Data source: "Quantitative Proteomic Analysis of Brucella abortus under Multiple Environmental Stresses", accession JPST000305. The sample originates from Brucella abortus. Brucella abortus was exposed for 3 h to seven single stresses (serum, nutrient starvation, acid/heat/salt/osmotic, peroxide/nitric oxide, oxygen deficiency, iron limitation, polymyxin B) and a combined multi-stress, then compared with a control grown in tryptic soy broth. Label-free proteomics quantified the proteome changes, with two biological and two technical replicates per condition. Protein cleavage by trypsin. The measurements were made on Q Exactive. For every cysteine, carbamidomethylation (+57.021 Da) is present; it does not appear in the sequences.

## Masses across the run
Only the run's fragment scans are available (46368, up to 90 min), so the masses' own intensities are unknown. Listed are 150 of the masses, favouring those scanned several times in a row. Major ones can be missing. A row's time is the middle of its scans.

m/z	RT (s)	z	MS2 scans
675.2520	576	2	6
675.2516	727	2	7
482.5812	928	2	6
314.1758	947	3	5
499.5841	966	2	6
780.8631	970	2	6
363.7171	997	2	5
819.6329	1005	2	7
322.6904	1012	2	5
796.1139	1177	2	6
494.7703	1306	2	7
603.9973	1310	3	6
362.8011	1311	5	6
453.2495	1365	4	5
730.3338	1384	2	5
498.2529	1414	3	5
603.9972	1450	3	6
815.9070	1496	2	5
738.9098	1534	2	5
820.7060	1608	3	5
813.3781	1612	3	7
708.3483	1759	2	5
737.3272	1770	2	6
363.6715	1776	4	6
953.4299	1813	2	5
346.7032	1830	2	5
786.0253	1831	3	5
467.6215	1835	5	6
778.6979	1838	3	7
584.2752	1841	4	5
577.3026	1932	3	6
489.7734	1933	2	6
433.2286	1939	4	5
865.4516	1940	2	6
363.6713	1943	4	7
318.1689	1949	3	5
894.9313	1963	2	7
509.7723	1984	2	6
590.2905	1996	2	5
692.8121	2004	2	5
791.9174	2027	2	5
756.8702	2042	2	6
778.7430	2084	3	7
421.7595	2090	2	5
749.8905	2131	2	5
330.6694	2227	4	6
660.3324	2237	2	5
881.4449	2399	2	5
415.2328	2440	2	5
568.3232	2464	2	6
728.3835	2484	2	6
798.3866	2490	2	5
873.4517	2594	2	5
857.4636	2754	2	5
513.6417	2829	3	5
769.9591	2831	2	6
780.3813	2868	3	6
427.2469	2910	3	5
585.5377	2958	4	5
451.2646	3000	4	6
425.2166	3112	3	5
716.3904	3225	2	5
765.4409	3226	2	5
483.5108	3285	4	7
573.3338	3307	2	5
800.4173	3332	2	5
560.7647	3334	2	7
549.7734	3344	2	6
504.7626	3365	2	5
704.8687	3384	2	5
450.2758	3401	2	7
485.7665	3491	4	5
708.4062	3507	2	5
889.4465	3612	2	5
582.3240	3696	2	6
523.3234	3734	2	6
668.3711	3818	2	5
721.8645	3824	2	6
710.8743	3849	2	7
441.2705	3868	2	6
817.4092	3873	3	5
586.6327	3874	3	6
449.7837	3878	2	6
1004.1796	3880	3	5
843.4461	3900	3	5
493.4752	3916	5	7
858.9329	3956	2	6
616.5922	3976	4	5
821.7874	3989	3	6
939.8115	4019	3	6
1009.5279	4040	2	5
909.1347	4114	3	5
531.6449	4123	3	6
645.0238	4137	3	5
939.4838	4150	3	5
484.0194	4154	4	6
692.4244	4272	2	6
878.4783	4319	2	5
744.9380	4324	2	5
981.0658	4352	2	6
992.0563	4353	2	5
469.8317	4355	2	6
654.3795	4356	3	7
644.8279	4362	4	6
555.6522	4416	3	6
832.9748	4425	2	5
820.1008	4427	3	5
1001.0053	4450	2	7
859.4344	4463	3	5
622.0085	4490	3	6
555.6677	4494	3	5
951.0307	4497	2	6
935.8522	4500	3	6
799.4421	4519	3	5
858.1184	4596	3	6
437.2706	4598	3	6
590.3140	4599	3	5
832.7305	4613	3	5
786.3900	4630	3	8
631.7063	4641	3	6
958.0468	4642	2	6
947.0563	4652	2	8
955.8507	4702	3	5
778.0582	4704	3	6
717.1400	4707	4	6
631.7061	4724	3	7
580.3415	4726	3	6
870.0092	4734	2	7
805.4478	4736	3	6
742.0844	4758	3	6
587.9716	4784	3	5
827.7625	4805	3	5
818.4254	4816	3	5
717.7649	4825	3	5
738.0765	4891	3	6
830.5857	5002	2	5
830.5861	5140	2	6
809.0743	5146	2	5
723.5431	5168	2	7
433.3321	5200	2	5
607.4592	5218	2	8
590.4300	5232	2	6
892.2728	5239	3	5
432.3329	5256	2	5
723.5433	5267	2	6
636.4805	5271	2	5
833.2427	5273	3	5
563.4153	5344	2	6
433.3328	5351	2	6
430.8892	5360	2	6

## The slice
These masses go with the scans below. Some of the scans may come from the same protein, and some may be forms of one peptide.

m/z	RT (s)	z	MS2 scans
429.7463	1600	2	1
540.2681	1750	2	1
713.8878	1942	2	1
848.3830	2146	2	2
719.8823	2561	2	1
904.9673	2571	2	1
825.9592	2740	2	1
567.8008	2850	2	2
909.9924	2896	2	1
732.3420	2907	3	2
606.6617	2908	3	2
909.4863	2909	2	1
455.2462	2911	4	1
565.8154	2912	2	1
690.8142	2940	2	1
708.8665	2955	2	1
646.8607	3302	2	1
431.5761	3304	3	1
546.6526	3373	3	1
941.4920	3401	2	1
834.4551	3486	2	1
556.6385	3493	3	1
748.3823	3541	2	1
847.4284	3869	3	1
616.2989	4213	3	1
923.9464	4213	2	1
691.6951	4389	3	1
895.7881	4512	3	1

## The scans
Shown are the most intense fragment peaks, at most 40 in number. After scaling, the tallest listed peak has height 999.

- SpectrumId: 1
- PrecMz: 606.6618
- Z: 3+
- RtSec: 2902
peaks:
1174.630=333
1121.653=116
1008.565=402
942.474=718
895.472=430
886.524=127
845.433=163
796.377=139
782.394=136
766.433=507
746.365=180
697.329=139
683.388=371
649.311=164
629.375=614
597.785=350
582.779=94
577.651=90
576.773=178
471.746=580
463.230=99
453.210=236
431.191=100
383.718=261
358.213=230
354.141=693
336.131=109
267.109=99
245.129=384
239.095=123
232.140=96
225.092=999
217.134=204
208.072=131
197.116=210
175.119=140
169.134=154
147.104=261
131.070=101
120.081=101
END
ID: SHEVPFILEHGQIVGR
Confidence: near certain
Other candidates: none
Peaks accounted for:
  120.081 immonium F
  175.119 y1
  232.140 y2
  336.131 b3-18
  354.141 b3
  358.213 internal PFI
  383.718 y7^2
  453.210 b4
  463.230 internal HEVP
  577.651 y15^3
  629.375 y6
  683.388 y12^2
  697.329 b6
  766.433 y7
  895.472 y8
  1008.565 y9
  1121.653 y10

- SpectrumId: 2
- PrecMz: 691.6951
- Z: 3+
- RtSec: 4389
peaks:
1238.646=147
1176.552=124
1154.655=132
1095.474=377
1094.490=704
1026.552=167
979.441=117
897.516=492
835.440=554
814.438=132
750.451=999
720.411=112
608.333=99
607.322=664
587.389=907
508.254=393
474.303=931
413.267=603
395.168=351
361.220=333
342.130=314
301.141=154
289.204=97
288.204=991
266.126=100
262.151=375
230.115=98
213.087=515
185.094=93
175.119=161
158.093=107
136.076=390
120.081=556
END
ID: GAHELVLDPDEFYILVSR
Confidence: near certain
Other candidates: none
Peaks accounted for:
  120.081 immonium F
  136.076 immonium Y
  158.093 y1-17
  175.119 y1
  185.094 internal DP-28
  213.087 internal DP
  262.151 y2
  266.126 b3
  342.130 internal PDE
  361.220 y3
  395.168 b4
  474.303 y4
  508.254 b5
  587.389 y5
  607.322 b6
  720.411 b7
  750.451 y6
  835.440 b8
  897.516 y7
  1026.552 y8
  1176.552 b11
  1238.646 y10

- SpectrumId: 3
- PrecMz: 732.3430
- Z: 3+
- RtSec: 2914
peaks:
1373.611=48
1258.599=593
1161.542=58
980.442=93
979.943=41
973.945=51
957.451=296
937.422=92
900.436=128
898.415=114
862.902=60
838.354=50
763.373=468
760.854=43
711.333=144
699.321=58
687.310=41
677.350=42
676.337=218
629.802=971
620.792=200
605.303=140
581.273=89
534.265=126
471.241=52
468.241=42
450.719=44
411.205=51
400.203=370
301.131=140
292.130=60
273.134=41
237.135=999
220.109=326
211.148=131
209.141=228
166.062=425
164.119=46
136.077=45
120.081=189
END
ID: VHYAGFFDPGFGHSAAGGTGSR
Confidence: near certain
Other candidates: none
Peaks accounted for:
  120.081 immonium F
  136.077 immonium Y
  209.141 a2
  237.135 b2
  273.134 internal HY-28
  292.130 internal YAG
  301.131 internal HY
  400.203 b3
  450.719 y10^2
  471.241 b4
  534.265 y6
  581.273 y13^2
  605.303 y7
  620.792 y14-18^2
  629.802 y14^2
  676.337 y8
  687.310 y15^2
  699.321 y21^3
  760.854 y16^2
  763.373 y9
  862.902 y18^2
  898.415 y19^2
  900.436 y10
  937.422 b8
  957.451 y11
  979.943 y20^2
  980.442 y20^2 isotope
  1161.542 y13
  1258.599 y14
  1373.611 y15

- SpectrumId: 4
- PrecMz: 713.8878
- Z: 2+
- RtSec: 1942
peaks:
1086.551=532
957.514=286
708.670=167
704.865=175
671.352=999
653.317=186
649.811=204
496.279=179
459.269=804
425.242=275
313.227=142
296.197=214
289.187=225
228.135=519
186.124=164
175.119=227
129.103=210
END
ID: GGLIETGKPN[+0.9840]NLGR
Confidence: very likely
Other candidates: none
Peaks accounted for:
  175.119 y1
  186.124 internal GK
  228.135 b3
  459.269 y4
  671.352 y6
  957.514 y9
  1086.551 y10

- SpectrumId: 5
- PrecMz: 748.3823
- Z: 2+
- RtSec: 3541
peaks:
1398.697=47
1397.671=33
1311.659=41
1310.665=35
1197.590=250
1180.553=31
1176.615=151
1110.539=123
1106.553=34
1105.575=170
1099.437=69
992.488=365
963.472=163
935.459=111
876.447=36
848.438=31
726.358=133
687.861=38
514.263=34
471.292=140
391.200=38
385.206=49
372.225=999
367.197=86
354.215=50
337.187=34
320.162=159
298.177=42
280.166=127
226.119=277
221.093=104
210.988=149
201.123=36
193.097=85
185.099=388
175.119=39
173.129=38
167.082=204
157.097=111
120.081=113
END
ID: GYVALGSSIQDMVR
Confidence: near certain
Other candidates: none
Peaks accounted for:
  175.119 y1
  193.097 a2
  221.093 b2
  320.162 b3
  391.200 b4
  848.438 y7
  935.459 y8
  992.488 y9
  1105.575 y10
  1176.615 y11
Probably co-isolated: PSISFSEFEVPQK, 2+, precursor 747.88. Ions: b3 298.177, y3 372.225, y4 471.292, y7 876.447, y10 1197.590, y11 1310.665

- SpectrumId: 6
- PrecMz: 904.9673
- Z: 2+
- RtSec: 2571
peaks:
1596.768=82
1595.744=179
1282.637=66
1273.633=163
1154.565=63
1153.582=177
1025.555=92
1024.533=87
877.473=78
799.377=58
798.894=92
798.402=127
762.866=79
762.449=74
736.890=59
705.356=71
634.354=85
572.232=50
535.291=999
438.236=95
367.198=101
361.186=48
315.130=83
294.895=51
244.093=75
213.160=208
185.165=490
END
ID: VIADGAQEFDKVPAGYK via the M+1 peak
Confidence: near certain
Other candidates: none
Peaks accounted for:
  185.165 a2
  213.160 b2
  244.093 internal ADG
  315.130 internal ADGA
  367.198 y3
  438.236 y4
  535.291 y5
  634.354 y6
  705.356 y13^2
  762.449 y7
  762.866 y14^2
  798.402 y15^2
  877.473 y8
  1024.533 y9
  1153.582 y10
  1273.633 b12
  1595.744 y15

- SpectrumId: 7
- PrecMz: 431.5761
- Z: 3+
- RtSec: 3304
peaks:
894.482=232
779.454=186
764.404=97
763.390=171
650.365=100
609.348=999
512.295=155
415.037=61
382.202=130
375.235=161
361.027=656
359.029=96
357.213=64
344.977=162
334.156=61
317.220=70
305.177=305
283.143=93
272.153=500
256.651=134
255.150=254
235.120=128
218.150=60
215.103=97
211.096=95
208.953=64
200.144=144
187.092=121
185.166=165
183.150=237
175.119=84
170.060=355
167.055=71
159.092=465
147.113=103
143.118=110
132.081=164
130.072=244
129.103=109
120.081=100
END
ID: WLVDGIPHSLR
Confidence: near certain
Other candidates: none
Peaks accounted for:
  159.092 immonium W
  175.119 y1
  256.651 y4^2
  305.177 y5^2
  375.235 y3
  512.295 y4
  609.348 y5
  779.454 y7
  894.482 y8

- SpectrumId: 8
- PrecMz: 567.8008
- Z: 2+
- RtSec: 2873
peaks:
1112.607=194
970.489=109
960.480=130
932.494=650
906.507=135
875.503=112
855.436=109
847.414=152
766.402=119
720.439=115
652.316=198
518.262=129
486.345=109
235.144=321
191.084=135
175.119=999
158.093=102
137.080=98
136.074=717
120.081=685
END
ID: not identified

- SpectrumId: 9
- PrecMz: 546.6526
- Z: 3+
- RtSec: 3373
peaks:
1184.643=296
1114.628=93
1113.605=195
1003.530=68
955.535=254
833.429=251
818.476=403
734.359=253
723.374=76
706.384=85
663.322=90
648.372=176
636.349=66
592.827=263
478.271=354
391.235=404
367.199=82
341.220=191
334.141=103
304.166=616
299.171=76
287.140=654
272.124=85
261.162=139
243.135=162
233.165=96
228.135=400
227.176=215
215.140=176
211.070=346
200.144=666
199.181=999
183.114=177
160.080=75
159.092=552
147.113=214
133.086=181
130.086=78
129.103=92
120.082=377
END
ID: IINIASAHGLVASPFK
Confidence: near certain
Other candidates: none
Peaks accounted for:
  120.082 immonium F
  129.103 y1-18
  130.086 y1-17
  147.113 y1
  199.181 a2
  227.176 b2
  228.135 internal IN
  299.171 internal NIA
  341.220 b3
  391.235 y3
  478.271 y4
  592.827 y12^2
  648.372 y6
  706.384 y14^2
  818.476 y8
  955.535 y9
  1113.605 y11
  1184.643 y12

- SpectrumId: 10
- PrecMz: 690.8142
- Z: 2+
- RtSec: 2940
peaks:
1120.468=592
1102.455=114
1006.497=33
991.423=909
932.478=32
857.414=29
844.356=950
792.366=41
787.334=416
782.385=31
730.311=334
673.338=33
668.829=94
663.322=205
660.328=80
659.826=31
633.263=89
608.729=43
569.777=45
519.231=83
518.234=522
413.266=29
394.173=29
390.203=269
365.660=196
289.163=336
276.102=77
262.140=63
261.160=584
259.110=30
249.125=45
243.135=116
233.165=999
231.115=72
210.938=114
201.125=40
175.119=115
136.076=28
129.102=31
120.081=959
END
ID: FLEFGGPDGGDGGR
Confidence: near certain
Other candidates: none
Peaks accounted for:
  120.081 immonium F
  175.119 y1
  233.165 a2
  243.135 internal LE
  261.160 b2
  289.163 y3
  365.660 y8^2
  390.203 b3
  394.173 y9^2
  518.234 y6
  633.263 y7
  730.311 y8
  787.334 y9
  844.356 y10
  991.423 y11
  1102.455 y12-18
  1120.468 y12

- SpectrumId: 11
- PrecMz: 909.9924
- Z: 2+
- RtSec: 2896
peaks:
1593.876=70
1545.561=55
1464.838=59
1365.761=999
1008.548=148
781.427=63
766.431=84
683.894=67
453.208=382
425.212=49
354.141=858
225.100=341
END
ID: SHEVPFILEHGQIVGR via the M+1 peak
Confidence: very likely
Other candidates: none
Peaks accounted for:
  225.100 b2
  354.141 b3
  425.212 a4
  453.208 b4
  766.431 y7
  1008.548 y9
  1365.761 y12
  1464.838 y13
  1593.876 y14

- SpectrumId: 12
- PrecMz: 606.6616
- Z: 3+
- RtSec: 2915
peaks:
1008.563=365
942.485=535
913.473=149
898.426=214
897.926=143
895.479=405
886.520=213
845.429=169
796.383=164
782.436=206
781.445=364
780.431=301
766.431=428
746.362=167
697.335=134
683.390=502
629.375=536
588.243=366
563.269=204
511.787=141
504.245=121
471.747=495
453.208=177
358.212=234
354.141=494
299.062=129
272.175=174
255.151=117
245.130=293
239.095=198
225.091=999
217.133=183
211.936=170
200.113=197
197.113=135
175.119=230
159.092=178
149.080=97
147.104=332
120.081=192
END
The same precursor as scan 1 and at about the same time. The peaks in common include that scan's b4, b6, y1, y6, y7, y8, y9 and y12^2.
ID: SHEVPFILEHGQIVGR
Confidence: near certain
Other candidates: none
Peaks accounted for:
  120.081 immonium F
  175.119 y1
  354.141 b3
  358.212 internal PFI
  453.208 b4
  629.375 y6
  683.390 y12^2
  697.335 b6
  766.431 y7
  895.479 y8
  1008.563 y9

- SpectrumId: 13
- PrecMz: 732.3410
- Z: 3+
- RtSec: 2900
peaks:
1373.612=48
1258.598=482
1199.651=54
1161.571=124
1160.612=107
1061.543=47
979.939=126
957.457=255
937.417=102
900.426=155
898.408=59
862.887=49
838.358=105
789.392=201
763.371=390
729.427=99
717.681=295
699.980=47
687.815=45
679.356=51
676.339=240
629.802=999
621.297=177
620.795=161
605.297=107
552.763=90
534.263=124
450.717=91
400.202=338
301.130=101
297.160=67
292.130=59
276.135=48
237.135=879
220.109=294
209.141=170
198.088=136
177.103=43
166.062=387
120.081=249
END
The same precursor as scan 3 and at about the same time. The peaks in common include scan 3's y10^2, y11, y14, y14^2, y15, y18^2, y19^2 and y20^2.
ID: VHYAGFFDPGFGHSAAGGTGSR
Confidence: near certain
Other candidates: none
Peaks accounted for:
  120.081 immonium F
  209.141 a2
  237.135 b2
  276.135 internal AGF
  292.130 internal YAG
  301.130 internal HY
  400.202 b3
  450.717 y10^2
  534.263 y6
  552.763 y12^2
  605.297 y7
  620.795 y14-18^2
  621.297 y14-17^2
  629.802 y14^2
  676.339 y8
  763.371 y9
  862.887 y18^2
  898.408 y19^2
  900.426 y10
  937.417 b8
  957.457 y11
  979.939 y20^2
  1258.598 y14
  1373.612 y15

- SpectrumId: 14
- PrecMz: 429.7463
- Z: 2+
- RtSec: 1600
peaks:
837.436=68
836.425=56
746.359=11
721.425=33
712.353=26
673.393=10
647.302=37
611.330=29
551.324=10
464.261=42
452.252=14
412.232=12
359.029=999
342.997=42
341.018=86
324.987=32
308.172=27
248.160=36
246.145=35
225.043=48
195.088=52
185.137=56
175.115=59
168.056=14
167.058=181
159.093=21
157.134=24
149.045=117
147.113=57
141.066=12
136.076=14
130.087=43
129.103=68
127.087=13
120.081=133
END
ID: HGIVGFTK
Confidence: near certain
Other candidates: none
Peaks accounted for:
  120.081 immonium F
  129.103 y1-18
  130.087 y1-17
  147.113 y1
  195.088 b2
  248.160 y2
  308.172 b3
  452.252 y4
  464.261 b5
  551.324 y5
  611.330 b6
  721.425 y7

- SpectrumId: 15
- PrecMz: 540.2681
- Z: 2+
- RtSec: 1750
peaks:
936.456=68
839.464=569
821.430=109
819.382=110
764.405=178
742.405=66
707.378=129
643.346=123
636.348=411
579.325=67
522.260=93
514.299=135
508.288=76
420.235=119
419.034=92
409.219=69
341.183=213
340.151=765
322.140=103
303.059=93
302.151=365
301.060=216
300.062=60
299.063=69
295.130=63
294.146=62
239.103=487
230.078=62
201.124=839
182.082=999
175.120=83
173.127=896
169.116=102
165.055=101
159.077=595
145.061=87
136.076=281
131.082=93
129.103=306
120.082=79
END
ID: SGNGGAGAVSFR
Confidence: very likely
Other candidates: none
Peaks accounted for:
  120.082 immonium F
  145.061 b2
  175.120 y1
  409.219 y3
  508.288 y4
  579.325 y5
  636.348 y6
  707.378 y7
  764.405 y8
  821.430 y9
Probably co-isolated: KIPVEPIER, 2+, precursor 540.83. Ions: y4 514.299, y5 643.346, y6 742.405, y7 839.464

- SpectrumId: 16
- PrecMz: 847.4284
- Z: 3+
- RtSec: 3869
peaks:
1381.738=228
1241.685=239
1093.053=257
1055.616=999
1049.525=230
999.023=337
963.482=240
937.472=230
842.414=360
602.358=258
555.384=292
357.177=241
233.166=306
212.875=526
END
ID: AGLDSTALECGSHWPFQQPVLVK
Confidence: toss-up
Other candidates: none
Peaks accounted for:
  357.177 b4
  555.384 y5
  1055.616 y9
  1241.685 y10

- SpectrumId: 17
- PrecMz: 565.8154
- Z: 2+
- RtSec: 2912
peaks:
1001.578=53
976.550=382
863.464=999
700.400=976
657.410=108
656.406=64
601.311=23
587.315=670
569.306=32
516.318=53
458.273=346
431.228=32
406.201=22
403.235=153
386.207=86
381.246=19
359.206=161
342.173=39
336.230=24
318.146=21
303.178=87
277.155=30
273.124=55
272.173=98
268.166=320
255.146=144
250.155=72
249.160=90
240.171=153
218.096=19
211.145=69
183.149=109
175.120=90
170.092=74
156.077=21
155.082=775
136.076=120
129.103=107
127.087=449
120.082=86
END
ID: GPLYLEVSPR
Confidence: near certain
Other candidates: none
Peaks accounted for:
  127.087 a2
  136.076 immonium Y
  155.082 b2
  175.120 y1
  183.149 internal PL-28
  211.145 internal PL
  240.171 a3
  249.160 internal LY-28
  250.155 b3-18
  255.146 y2-17
  268.166 b3
  272.173 y2
  277.155 internal LY
  359.206 y3
  403.235 a4
  406.201 internal YLE
  431.228 b4
  458.273 y4
  569.306 y5-18
  587.315 y5
  700.400 y6
  863.464 y7
  976.550 y8

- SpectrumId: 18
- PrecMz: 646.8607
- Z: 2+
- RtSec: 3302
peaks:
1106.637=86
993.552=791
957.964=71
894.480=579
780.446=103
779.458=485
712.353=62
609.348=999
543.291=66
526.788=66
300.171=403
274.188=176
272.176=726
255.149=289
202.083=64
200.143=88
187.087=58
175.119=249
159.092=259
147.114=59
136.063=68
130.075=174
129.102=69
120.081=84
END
Same neutral mass as scan 7, in a different charge state and at about the same time. Recurring here: scan 7's y1, y5, y7 and y8.
ID: WLVDGIPHSLR
Confidence: near certain
Other candidates: none
Peaks accounted for:
  159.092 immonium W
  175.119 y1
  272.176 a2
  300.171 b2
  609.348 y5
  779.458 y7
  894.480 y8
  993.552 y9
  1106.637 y10

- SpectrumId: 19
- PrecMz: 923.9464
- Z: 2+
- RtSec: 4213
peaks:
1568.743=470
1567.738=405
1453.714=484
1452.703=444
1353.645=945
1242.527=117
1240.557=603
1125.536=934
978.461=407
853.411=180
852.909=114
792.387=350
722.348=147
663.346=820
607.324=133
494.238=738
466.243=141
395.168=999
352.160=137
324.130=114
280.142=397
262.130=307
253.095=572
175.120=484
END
ID: AAHDVLDFWEPLYDR
Confidence: near certain
Other candidates: none
Peaks accounted for:
  175.120 y1
  253.095 internal HD
  262.130 b3-18
  280.142 b3
  324.130 internal AHD
  352.160 internal HDV
  395.168 b4
  466.243 a5
  494.238 b5
  607.324 b6
  663.346 y5
  722.348 b7
  792.387 y6
  852.909 y13^2
  853.411 y13^2 isotope
  978.461 y7
  1125.536 y8
  1240.557 y9
  1353.645 y10
  1452.703 y11
  1453.714 y11 isotope
  1567.738 y12
  1568.743 y12 isotope

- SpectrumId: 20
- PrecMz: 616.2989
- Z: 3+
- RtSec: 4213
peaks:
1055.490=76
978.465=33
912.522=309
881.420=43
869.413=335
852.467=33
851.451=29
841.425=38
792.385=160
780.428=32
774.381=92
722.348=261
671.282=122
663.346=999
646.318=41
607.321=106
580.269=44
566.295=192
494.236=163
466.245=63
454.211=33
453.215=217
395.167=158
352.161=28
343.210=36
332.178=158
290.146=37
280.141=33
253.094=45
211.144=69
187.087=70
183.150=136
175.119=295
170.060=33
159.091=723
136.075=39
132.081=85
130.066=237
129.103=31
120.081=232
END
Same neutral mass as scan 19, at another charge and at about the same time. The peaks in common include that scan's b4, b5, b6, b7, y1, y5, y6 and y7.
ID: AAHDVLDFWEPLYDR
Confidence: near certain
Other candidates: none
Peaks accounted for:
  120.081 immonium F
  136.075 immonium Y
  159.091 immonium W
  175.119 y1
  183.150 internal PL-28
  211.144 internal PL
  253.094 internal HD
  280.141 b3
  290.146 y2
  332.178 y5^2
  352.161 internal HDV
  395.167 b4
  453.215 y3
  494.236 b5
  566.295 y4
  607.321 b6
  646.318 y5-17
  663.346 y5
  722.348 b7
  774.381 y6-18
  792.385 y6
  841.425 a8
  869.413 b8
  978.465 y7
  1055.490 b9

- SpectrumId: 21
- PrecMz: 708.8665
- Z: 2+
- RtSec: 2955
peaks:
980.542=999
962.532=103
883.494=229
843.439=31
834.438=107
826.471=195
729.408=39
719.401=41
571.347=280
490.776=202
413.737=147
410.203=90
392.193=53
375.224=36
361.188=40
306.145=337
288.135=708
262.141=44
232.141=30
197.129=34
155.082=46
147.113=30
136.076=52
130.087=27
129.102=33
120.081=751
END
ID: ASFMPGPGTPVIDK
Confidence: near certain
Other candidates: none
Peaks accounted for:
  120.081 immonium F
  129.102 y1-18
  130.087 y1-17
  147.113 y1
  155.082 internal PG
  197.129 internal PV
  262.141 y2
  288.135 b3-18
  306.145 b3
  375.224 y3
  410.203 internal PGPGT
  413.737 y8^2
  490.776 y10^2
  571.347 y5
  729.408 y7
  826.471 y8
  883.494 y9
  962.532 y10-18
  980.542 y10

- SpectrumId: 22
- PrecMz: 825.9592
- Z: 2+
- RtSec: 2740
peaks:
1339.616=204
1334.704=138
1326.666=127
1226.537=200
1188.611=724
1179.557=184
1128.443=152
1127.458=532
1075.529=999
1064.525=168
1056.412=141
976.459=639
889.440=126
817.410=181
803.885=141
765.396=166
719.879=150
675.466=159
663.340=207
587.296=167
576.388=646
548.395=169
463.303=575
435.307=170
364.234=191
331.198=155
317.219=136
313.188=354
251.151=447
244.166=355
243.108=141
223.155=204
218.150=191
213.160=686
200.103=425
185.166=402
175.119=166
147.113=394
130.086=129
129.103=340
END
ID: VLLHLVSAQEEDVAK
Confidence: near certain
Other candidates: none
Peaks accounted for:
  129.103 y1-18
  130.086 y1-17
  147.113 y1
  185.166 a2
  213.160 b2
  218.150 y2
  223.155 internal LH-28
  251.151 internal LH
  317.219 y3
  364.234 internal LLH
  435.307 a4
  463.303 b4
  548.395 a5
  576.388 b5
  663.340 y12^2
  719.879 y13^2
  976.459 y9
  1075.529 y10
  1188.611 y11
  1334.704 b12
Probably co-isolated: AQILVAGDNFGCGSSR, 2+, precursor 826.40. Ions: y1 175.119, b2 200.103, b3 313.188, y10 1056.412, y11 1127.458, y13 1339.616

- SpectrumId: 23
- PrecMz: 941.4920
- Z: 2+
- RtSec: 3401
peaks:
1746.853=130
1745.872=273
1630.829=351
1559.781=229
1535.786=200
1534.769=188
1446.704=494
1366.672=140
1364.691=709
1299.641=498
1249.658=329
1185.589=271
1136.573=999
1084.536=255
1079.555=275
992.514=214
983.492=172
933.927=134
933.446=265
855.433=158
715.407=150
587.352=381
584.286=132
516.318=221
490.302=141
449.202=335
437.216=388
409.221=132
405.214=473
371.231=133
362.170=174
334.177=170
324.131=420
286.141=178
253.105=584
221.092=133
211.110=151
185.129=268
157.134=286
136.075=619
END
ID: ALYGIDLGSNYQAQQLK
Confidence: near certain
Other candidates: none
Peaks accounted for:
  136.075 immonium Y
  157.134 a2
  185.129 b2
  221.092 internal YG
  286.141 internal GID
  334.177 internal LYG
  371.231 y3-17
  405.214 b4
  449.202 internal YGID
  516.318 y4
  587.352 y5
  715.407 y6
  992.514 y8
  1079.555 y9
  1136.573 y10
  1249.658 y11
  1364.691 y12
  1366.672 b13
  1534.769 y14
Probably co-isolated: HDALFNTTQFGYIAER, 2+, precursor 941.96. Ions: b3 324.131, b4 437.216, b5 584.286, y7 855.433, y8 983.492, y10 1185.589, y11 1299.641, y12 1446.704, y13 1559.781, y14 1630.829

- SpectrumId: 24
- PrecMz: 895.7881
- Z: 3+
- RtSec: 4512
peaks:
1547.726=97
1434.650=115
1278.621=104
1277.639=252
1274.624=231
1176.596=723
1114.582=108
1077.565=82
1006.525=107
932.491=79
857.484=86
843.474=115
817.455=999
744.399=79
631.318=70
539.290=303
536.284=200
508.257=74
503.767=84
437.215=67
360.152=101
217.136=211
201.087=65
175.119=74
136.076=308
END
ID: EAVHVPPLYAAEMTPFDPLVGEFR
Confidence: near certain
Other candidates: none
Peaks accounted for:
  136.076 immonium Y
  175.119 y1
  201.087 b2
  437.215 b4
  503.767 b9^2
  508.257 y4
  536.284 b5
  539.290 b10^2
  817.455 y7
  843.474 b8
  932.491 y8
  1006.525 b9
  1077.565 b10
  1176.596 y10
  1277.639 b12

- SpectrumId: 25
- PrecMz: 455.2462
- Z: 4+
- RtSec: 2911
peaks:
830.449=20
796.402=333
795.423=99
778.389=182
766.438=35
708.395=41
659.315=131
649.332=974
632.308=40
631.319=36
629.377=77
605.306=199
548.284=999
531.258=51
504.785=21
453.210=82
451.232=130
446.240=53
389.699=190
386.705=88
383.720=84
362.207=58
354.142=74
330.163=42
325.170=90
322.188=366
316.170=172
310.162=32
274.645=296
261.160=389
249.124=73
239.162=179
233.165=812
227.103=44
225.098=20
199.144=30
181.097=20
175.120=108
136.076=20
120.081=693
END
Same neutral mass as scan 12, in a different charge state and at about the same time. Recurring here: scan 12's b3, b4, y1, y6 and y7.
ID: SHEVPFILEHGQIVGR
Confidence: very likely
Other candidates: none
Peaks accounted for:
  120.081 immonium F
  175.120 y1
  225.098 b2
  354.142 b3
  383.720 y7^2
  453.210 b4
  504.785 y9^2
  629.377 y6
  766.438 y7
Probably co-isolated: LFTPEFR, 2+, precursor 455.25. Ions: b2 261.160, y2 322.188, b3 362.207, y3 451.232, y4 548.284, y5 649.332, y6 796.402

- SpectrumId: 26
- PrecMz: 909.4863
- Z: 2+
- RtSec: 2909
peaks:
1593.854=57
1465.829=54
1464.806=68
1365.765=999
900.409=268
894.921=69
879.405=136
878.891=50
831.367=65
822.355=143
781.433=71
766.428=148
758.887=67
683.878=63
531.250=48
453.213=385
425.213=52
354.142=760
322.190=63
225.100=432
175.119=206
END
Same neutral mass as scan 25, in a different charge state and at about the same time. Shared peaks include that scan's b2, b3, b4, y1 and y7.
ID: SHEVPFILEHGQIVGR
Confidence: very likely
Other candidates: none
Peaks accounted for:
  175.119 y1
  225.100 b2
  354.142 b3
  425.213 a4
  453.213 b4
  766.428 y7
  1365.765 y12
  1464.806 y13
  1593.854 y14

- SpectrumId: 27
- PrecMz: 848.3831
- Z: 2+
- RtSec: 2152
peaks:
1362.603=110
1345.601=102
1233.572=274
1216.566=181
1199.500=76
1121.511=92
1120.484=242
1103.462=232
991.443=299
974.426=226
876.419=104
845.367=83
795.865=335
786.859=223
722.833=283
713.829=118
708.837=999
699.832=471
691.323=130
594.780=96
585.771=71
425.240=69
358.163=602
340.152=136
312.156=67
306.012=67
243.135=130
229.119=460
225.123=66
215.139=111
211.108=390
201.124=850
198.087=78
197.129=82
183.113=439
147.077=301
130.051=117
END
ID: unassigned

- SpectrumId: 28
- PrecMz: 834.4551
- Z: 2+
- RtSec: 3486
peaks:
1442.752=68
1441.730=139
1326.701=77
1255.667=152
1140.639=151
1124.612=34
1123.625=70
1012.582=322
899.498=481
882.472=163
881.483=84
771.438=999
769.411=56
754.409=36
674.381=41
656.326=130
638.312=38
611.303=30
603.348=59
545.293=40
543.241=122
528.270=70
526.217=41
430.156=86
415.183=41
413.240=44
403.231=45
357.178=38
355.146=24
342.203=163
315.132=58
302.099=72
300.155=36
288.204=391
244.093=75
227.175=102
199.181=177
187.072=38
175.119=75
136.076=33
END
ID: LLDADQIQPASLDLR
Confidence: near certain
Other candidates: none
Peaks accounted for:
  175.119 y1
  187.072 internal DA
  199.181 a2
  227.175 b2
  244.093 internal DQ
  288.204 y2
  300.155 internal LDA
  302.099 internal DAD
  315.132 internal ADQ
  342.203 b3
  357.178 internal DQI
  403.231 y3
  413.240 b4
  415.183 internal LDAD
  430.156 internal DADQ
  528.270 b5
  603.348 y5
  638.312 b6-18
  656.326 b6
  674.381 y6
  754.409 y7-17
  769.411 b7
  771.438 y7
  881.483 y8-18
  882.472 y8-17
  899.498 y8
  1012.582 y9
  1140.639 y10
  1255.667 y11
  1326.701 y12
  1441.730 y13

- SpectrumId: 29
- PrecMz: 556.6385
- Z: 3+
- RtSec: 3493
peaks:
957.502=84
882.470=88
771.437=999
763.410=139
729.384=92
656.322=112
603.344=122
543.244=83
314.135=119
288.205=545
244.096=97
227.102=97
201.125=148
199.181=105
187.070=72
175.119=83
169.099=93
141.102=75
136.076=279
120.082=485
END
Same neutral mass as scan 28, at another charge and at about the same time. The peaks in common include that scan's b6, y1, y2, y5 and y7.
ID: LLDADQIQPASLDLR
Confidence: very likely
Other candidates: none
Peaks accounted for:
  141.102 internal PA-28
  169.099 internal PA
  175.119 y1
  187.070 internal DA
  199.181 a2
  201.125 internal SL
  288.205 y2
  603.344 y5
  656.322 b6
  771.437 y7
  882.470 y8-17

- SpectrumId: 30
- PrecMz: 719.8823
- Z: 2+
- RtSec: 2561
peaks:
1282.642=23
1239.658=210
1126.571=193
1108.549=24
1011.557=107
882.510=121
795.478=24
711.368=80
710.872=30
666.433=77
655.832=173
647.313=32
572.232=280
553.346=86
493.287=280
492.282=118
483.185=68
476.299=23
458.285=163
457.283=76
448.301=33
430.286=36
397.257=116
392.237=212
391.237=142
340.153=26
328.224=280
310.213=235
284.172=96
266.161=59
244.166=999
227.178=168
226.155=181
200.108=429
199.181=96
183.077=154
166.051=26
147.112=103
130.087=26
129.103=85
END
ID: AQLDESELGVLHK
Confidence: near certain
Other candidates: none
Peaks accounted for:
  129.103 y1-18
  130.087 y1-17
  147.112 y1
  183.077 b2-17
  266.161 y2-18
  284.172 y2
  397.257 y3
  553.346 y5
  666.433 y6
  710.872 prec-18^2
  711.368 prec-17^2
  795.478 y7
  882.510 y8
  1011.557 y9
  1108.549 y10-18
  1126.571 y10
  1239.658 y11

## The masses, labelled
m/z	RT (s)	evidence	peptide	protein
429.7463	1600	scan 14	HGIVGFTK	Hypothetical D-beta-hydroxybutyrate dehydrogenase (Q57BA4)
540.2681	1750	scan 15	SGNGGAGAVSFR	obg
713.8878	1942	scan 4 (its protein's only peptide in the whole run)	GGLIETGKPN[+0.9840]NLGR	Uracil-xanthine permease, hypothetical (Q578F2) (rests on one peptide)
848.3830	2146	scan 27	not assigned	-
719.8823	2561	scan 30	AQLDESELGVLHK	Uncharacterized protein (Q57F52)
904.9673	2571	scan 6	VIADGAQEFDKVPAGYK via the M+1 peak	Uncharacterized protein (Q57F52)
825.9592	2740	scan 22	VLLHLVSAQEEDVAK	obg
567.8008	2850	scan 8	not assigned	-
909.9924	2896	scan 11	SHEVPFILEHGQIVGR via the M+1 peak	Uncharacterized protein (Q57F52)
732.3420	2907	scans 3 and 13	VHYAGFFDPGFGHSAAGGTGSR	Uncharacterized protein (Q57F52)
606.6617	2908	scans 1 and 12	SHEVPFILEHGQIVGR	Uncharacterized protein (Q57F52)
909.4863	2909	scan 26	SHEVPFILEHGQIVGR	Uncharacterized protein (Q57F52)
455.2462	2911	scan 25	SHEVPFILEHGQIVGR	Uncharacterized protein (Q57F52)
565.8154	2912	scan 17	GPLYLEVSPR	Uncharacterized protein (Q57F52)
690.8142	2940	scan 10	FLEFGGPDGGDGGR	obg
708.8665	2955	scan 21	ASFMPGPGTPVIDK	Uncharacterized protein (Q57F52)
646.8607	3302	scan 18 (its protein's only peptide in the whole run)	WLVDGIPHSLR	Uracil-xanthine permease, hypothetical (Q578F2) (rests on one peptide)
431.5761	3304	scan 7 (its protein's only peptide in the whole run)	WLVDGIPHSLR	Uracil-xanthine permease, hypothetical (Q578F2) (rests on one peptide)
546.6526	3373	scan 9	IINIASAHGLVASPFK	Hypothetical D-beta-hydroxybutyrate dehydrogenase (Q57BA4)
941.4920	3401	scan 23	ALYGIDLGSNYQAQQLK	Uncharacterized protein (Q57F52)
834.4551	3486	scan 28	LLDADQIQPASLDLR	Uncharacterized protein (Q57F52)
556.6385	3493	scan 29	LLDADQIQPASLDLR	Uncharacterized protein (Q57F52)
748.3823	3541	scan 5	GYVALGSSIQDMVR	Asparaginase (Q57EH8)
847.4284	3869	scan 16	AGLDSTALECGSHWPFQQPVLVK (uncertain)	Asparaginase (Q57EH8), if the peptide is right
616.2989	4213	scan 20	AAHDVLDFWEPLYDR	Uncharacterized protein (Q57F52)
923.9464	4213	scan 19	AAHDVLDFWEPLYDR	Uncharacterized protein (Q57F52)
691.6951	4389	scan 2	GAHELVLDPDEFYILVSR	Uncharacterized protein (Q57F52)
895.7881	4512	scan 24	EAVHVPPLYAAEMTPFDPLVGEFR	Uncharacterized protein (Q57F52)

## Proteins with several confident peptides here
- Scans 1, 2, 3, 6, 11, 12, 13, 17, 19, 20, 21, 23, 24, 25, 26, 28, 29 and 30: 11 peptides of Uncharacterized protein (BruAb1_0332, Q57F52). These scans cover residues 28-42, 52-65, 121-147, 169-181, 229-307, 314-329 and 341-357 of its 363 residues.
- Scans 4, 7 and 18: 2 peptides of Uracil-xanthine permease, hypothetical (BruAb2_0565, Q578F2). These scans cover residues 122-132 and 266-279 of its 430 residues.
- Scans 9 and 14: 2 peptides of Hypothetical D-beta-hydroxybutyrate dehydrogenase (BruAb1_1762, Q57BA4). These scans cover residues 140-155 and 163-170 of its 263 residues.
- Scans 10, 15 and 22: 3 peptides of GTPase Obg (obg, Q57B45). These scans cover residues 13-24, 28-41 and 239-253 of its 341 residues.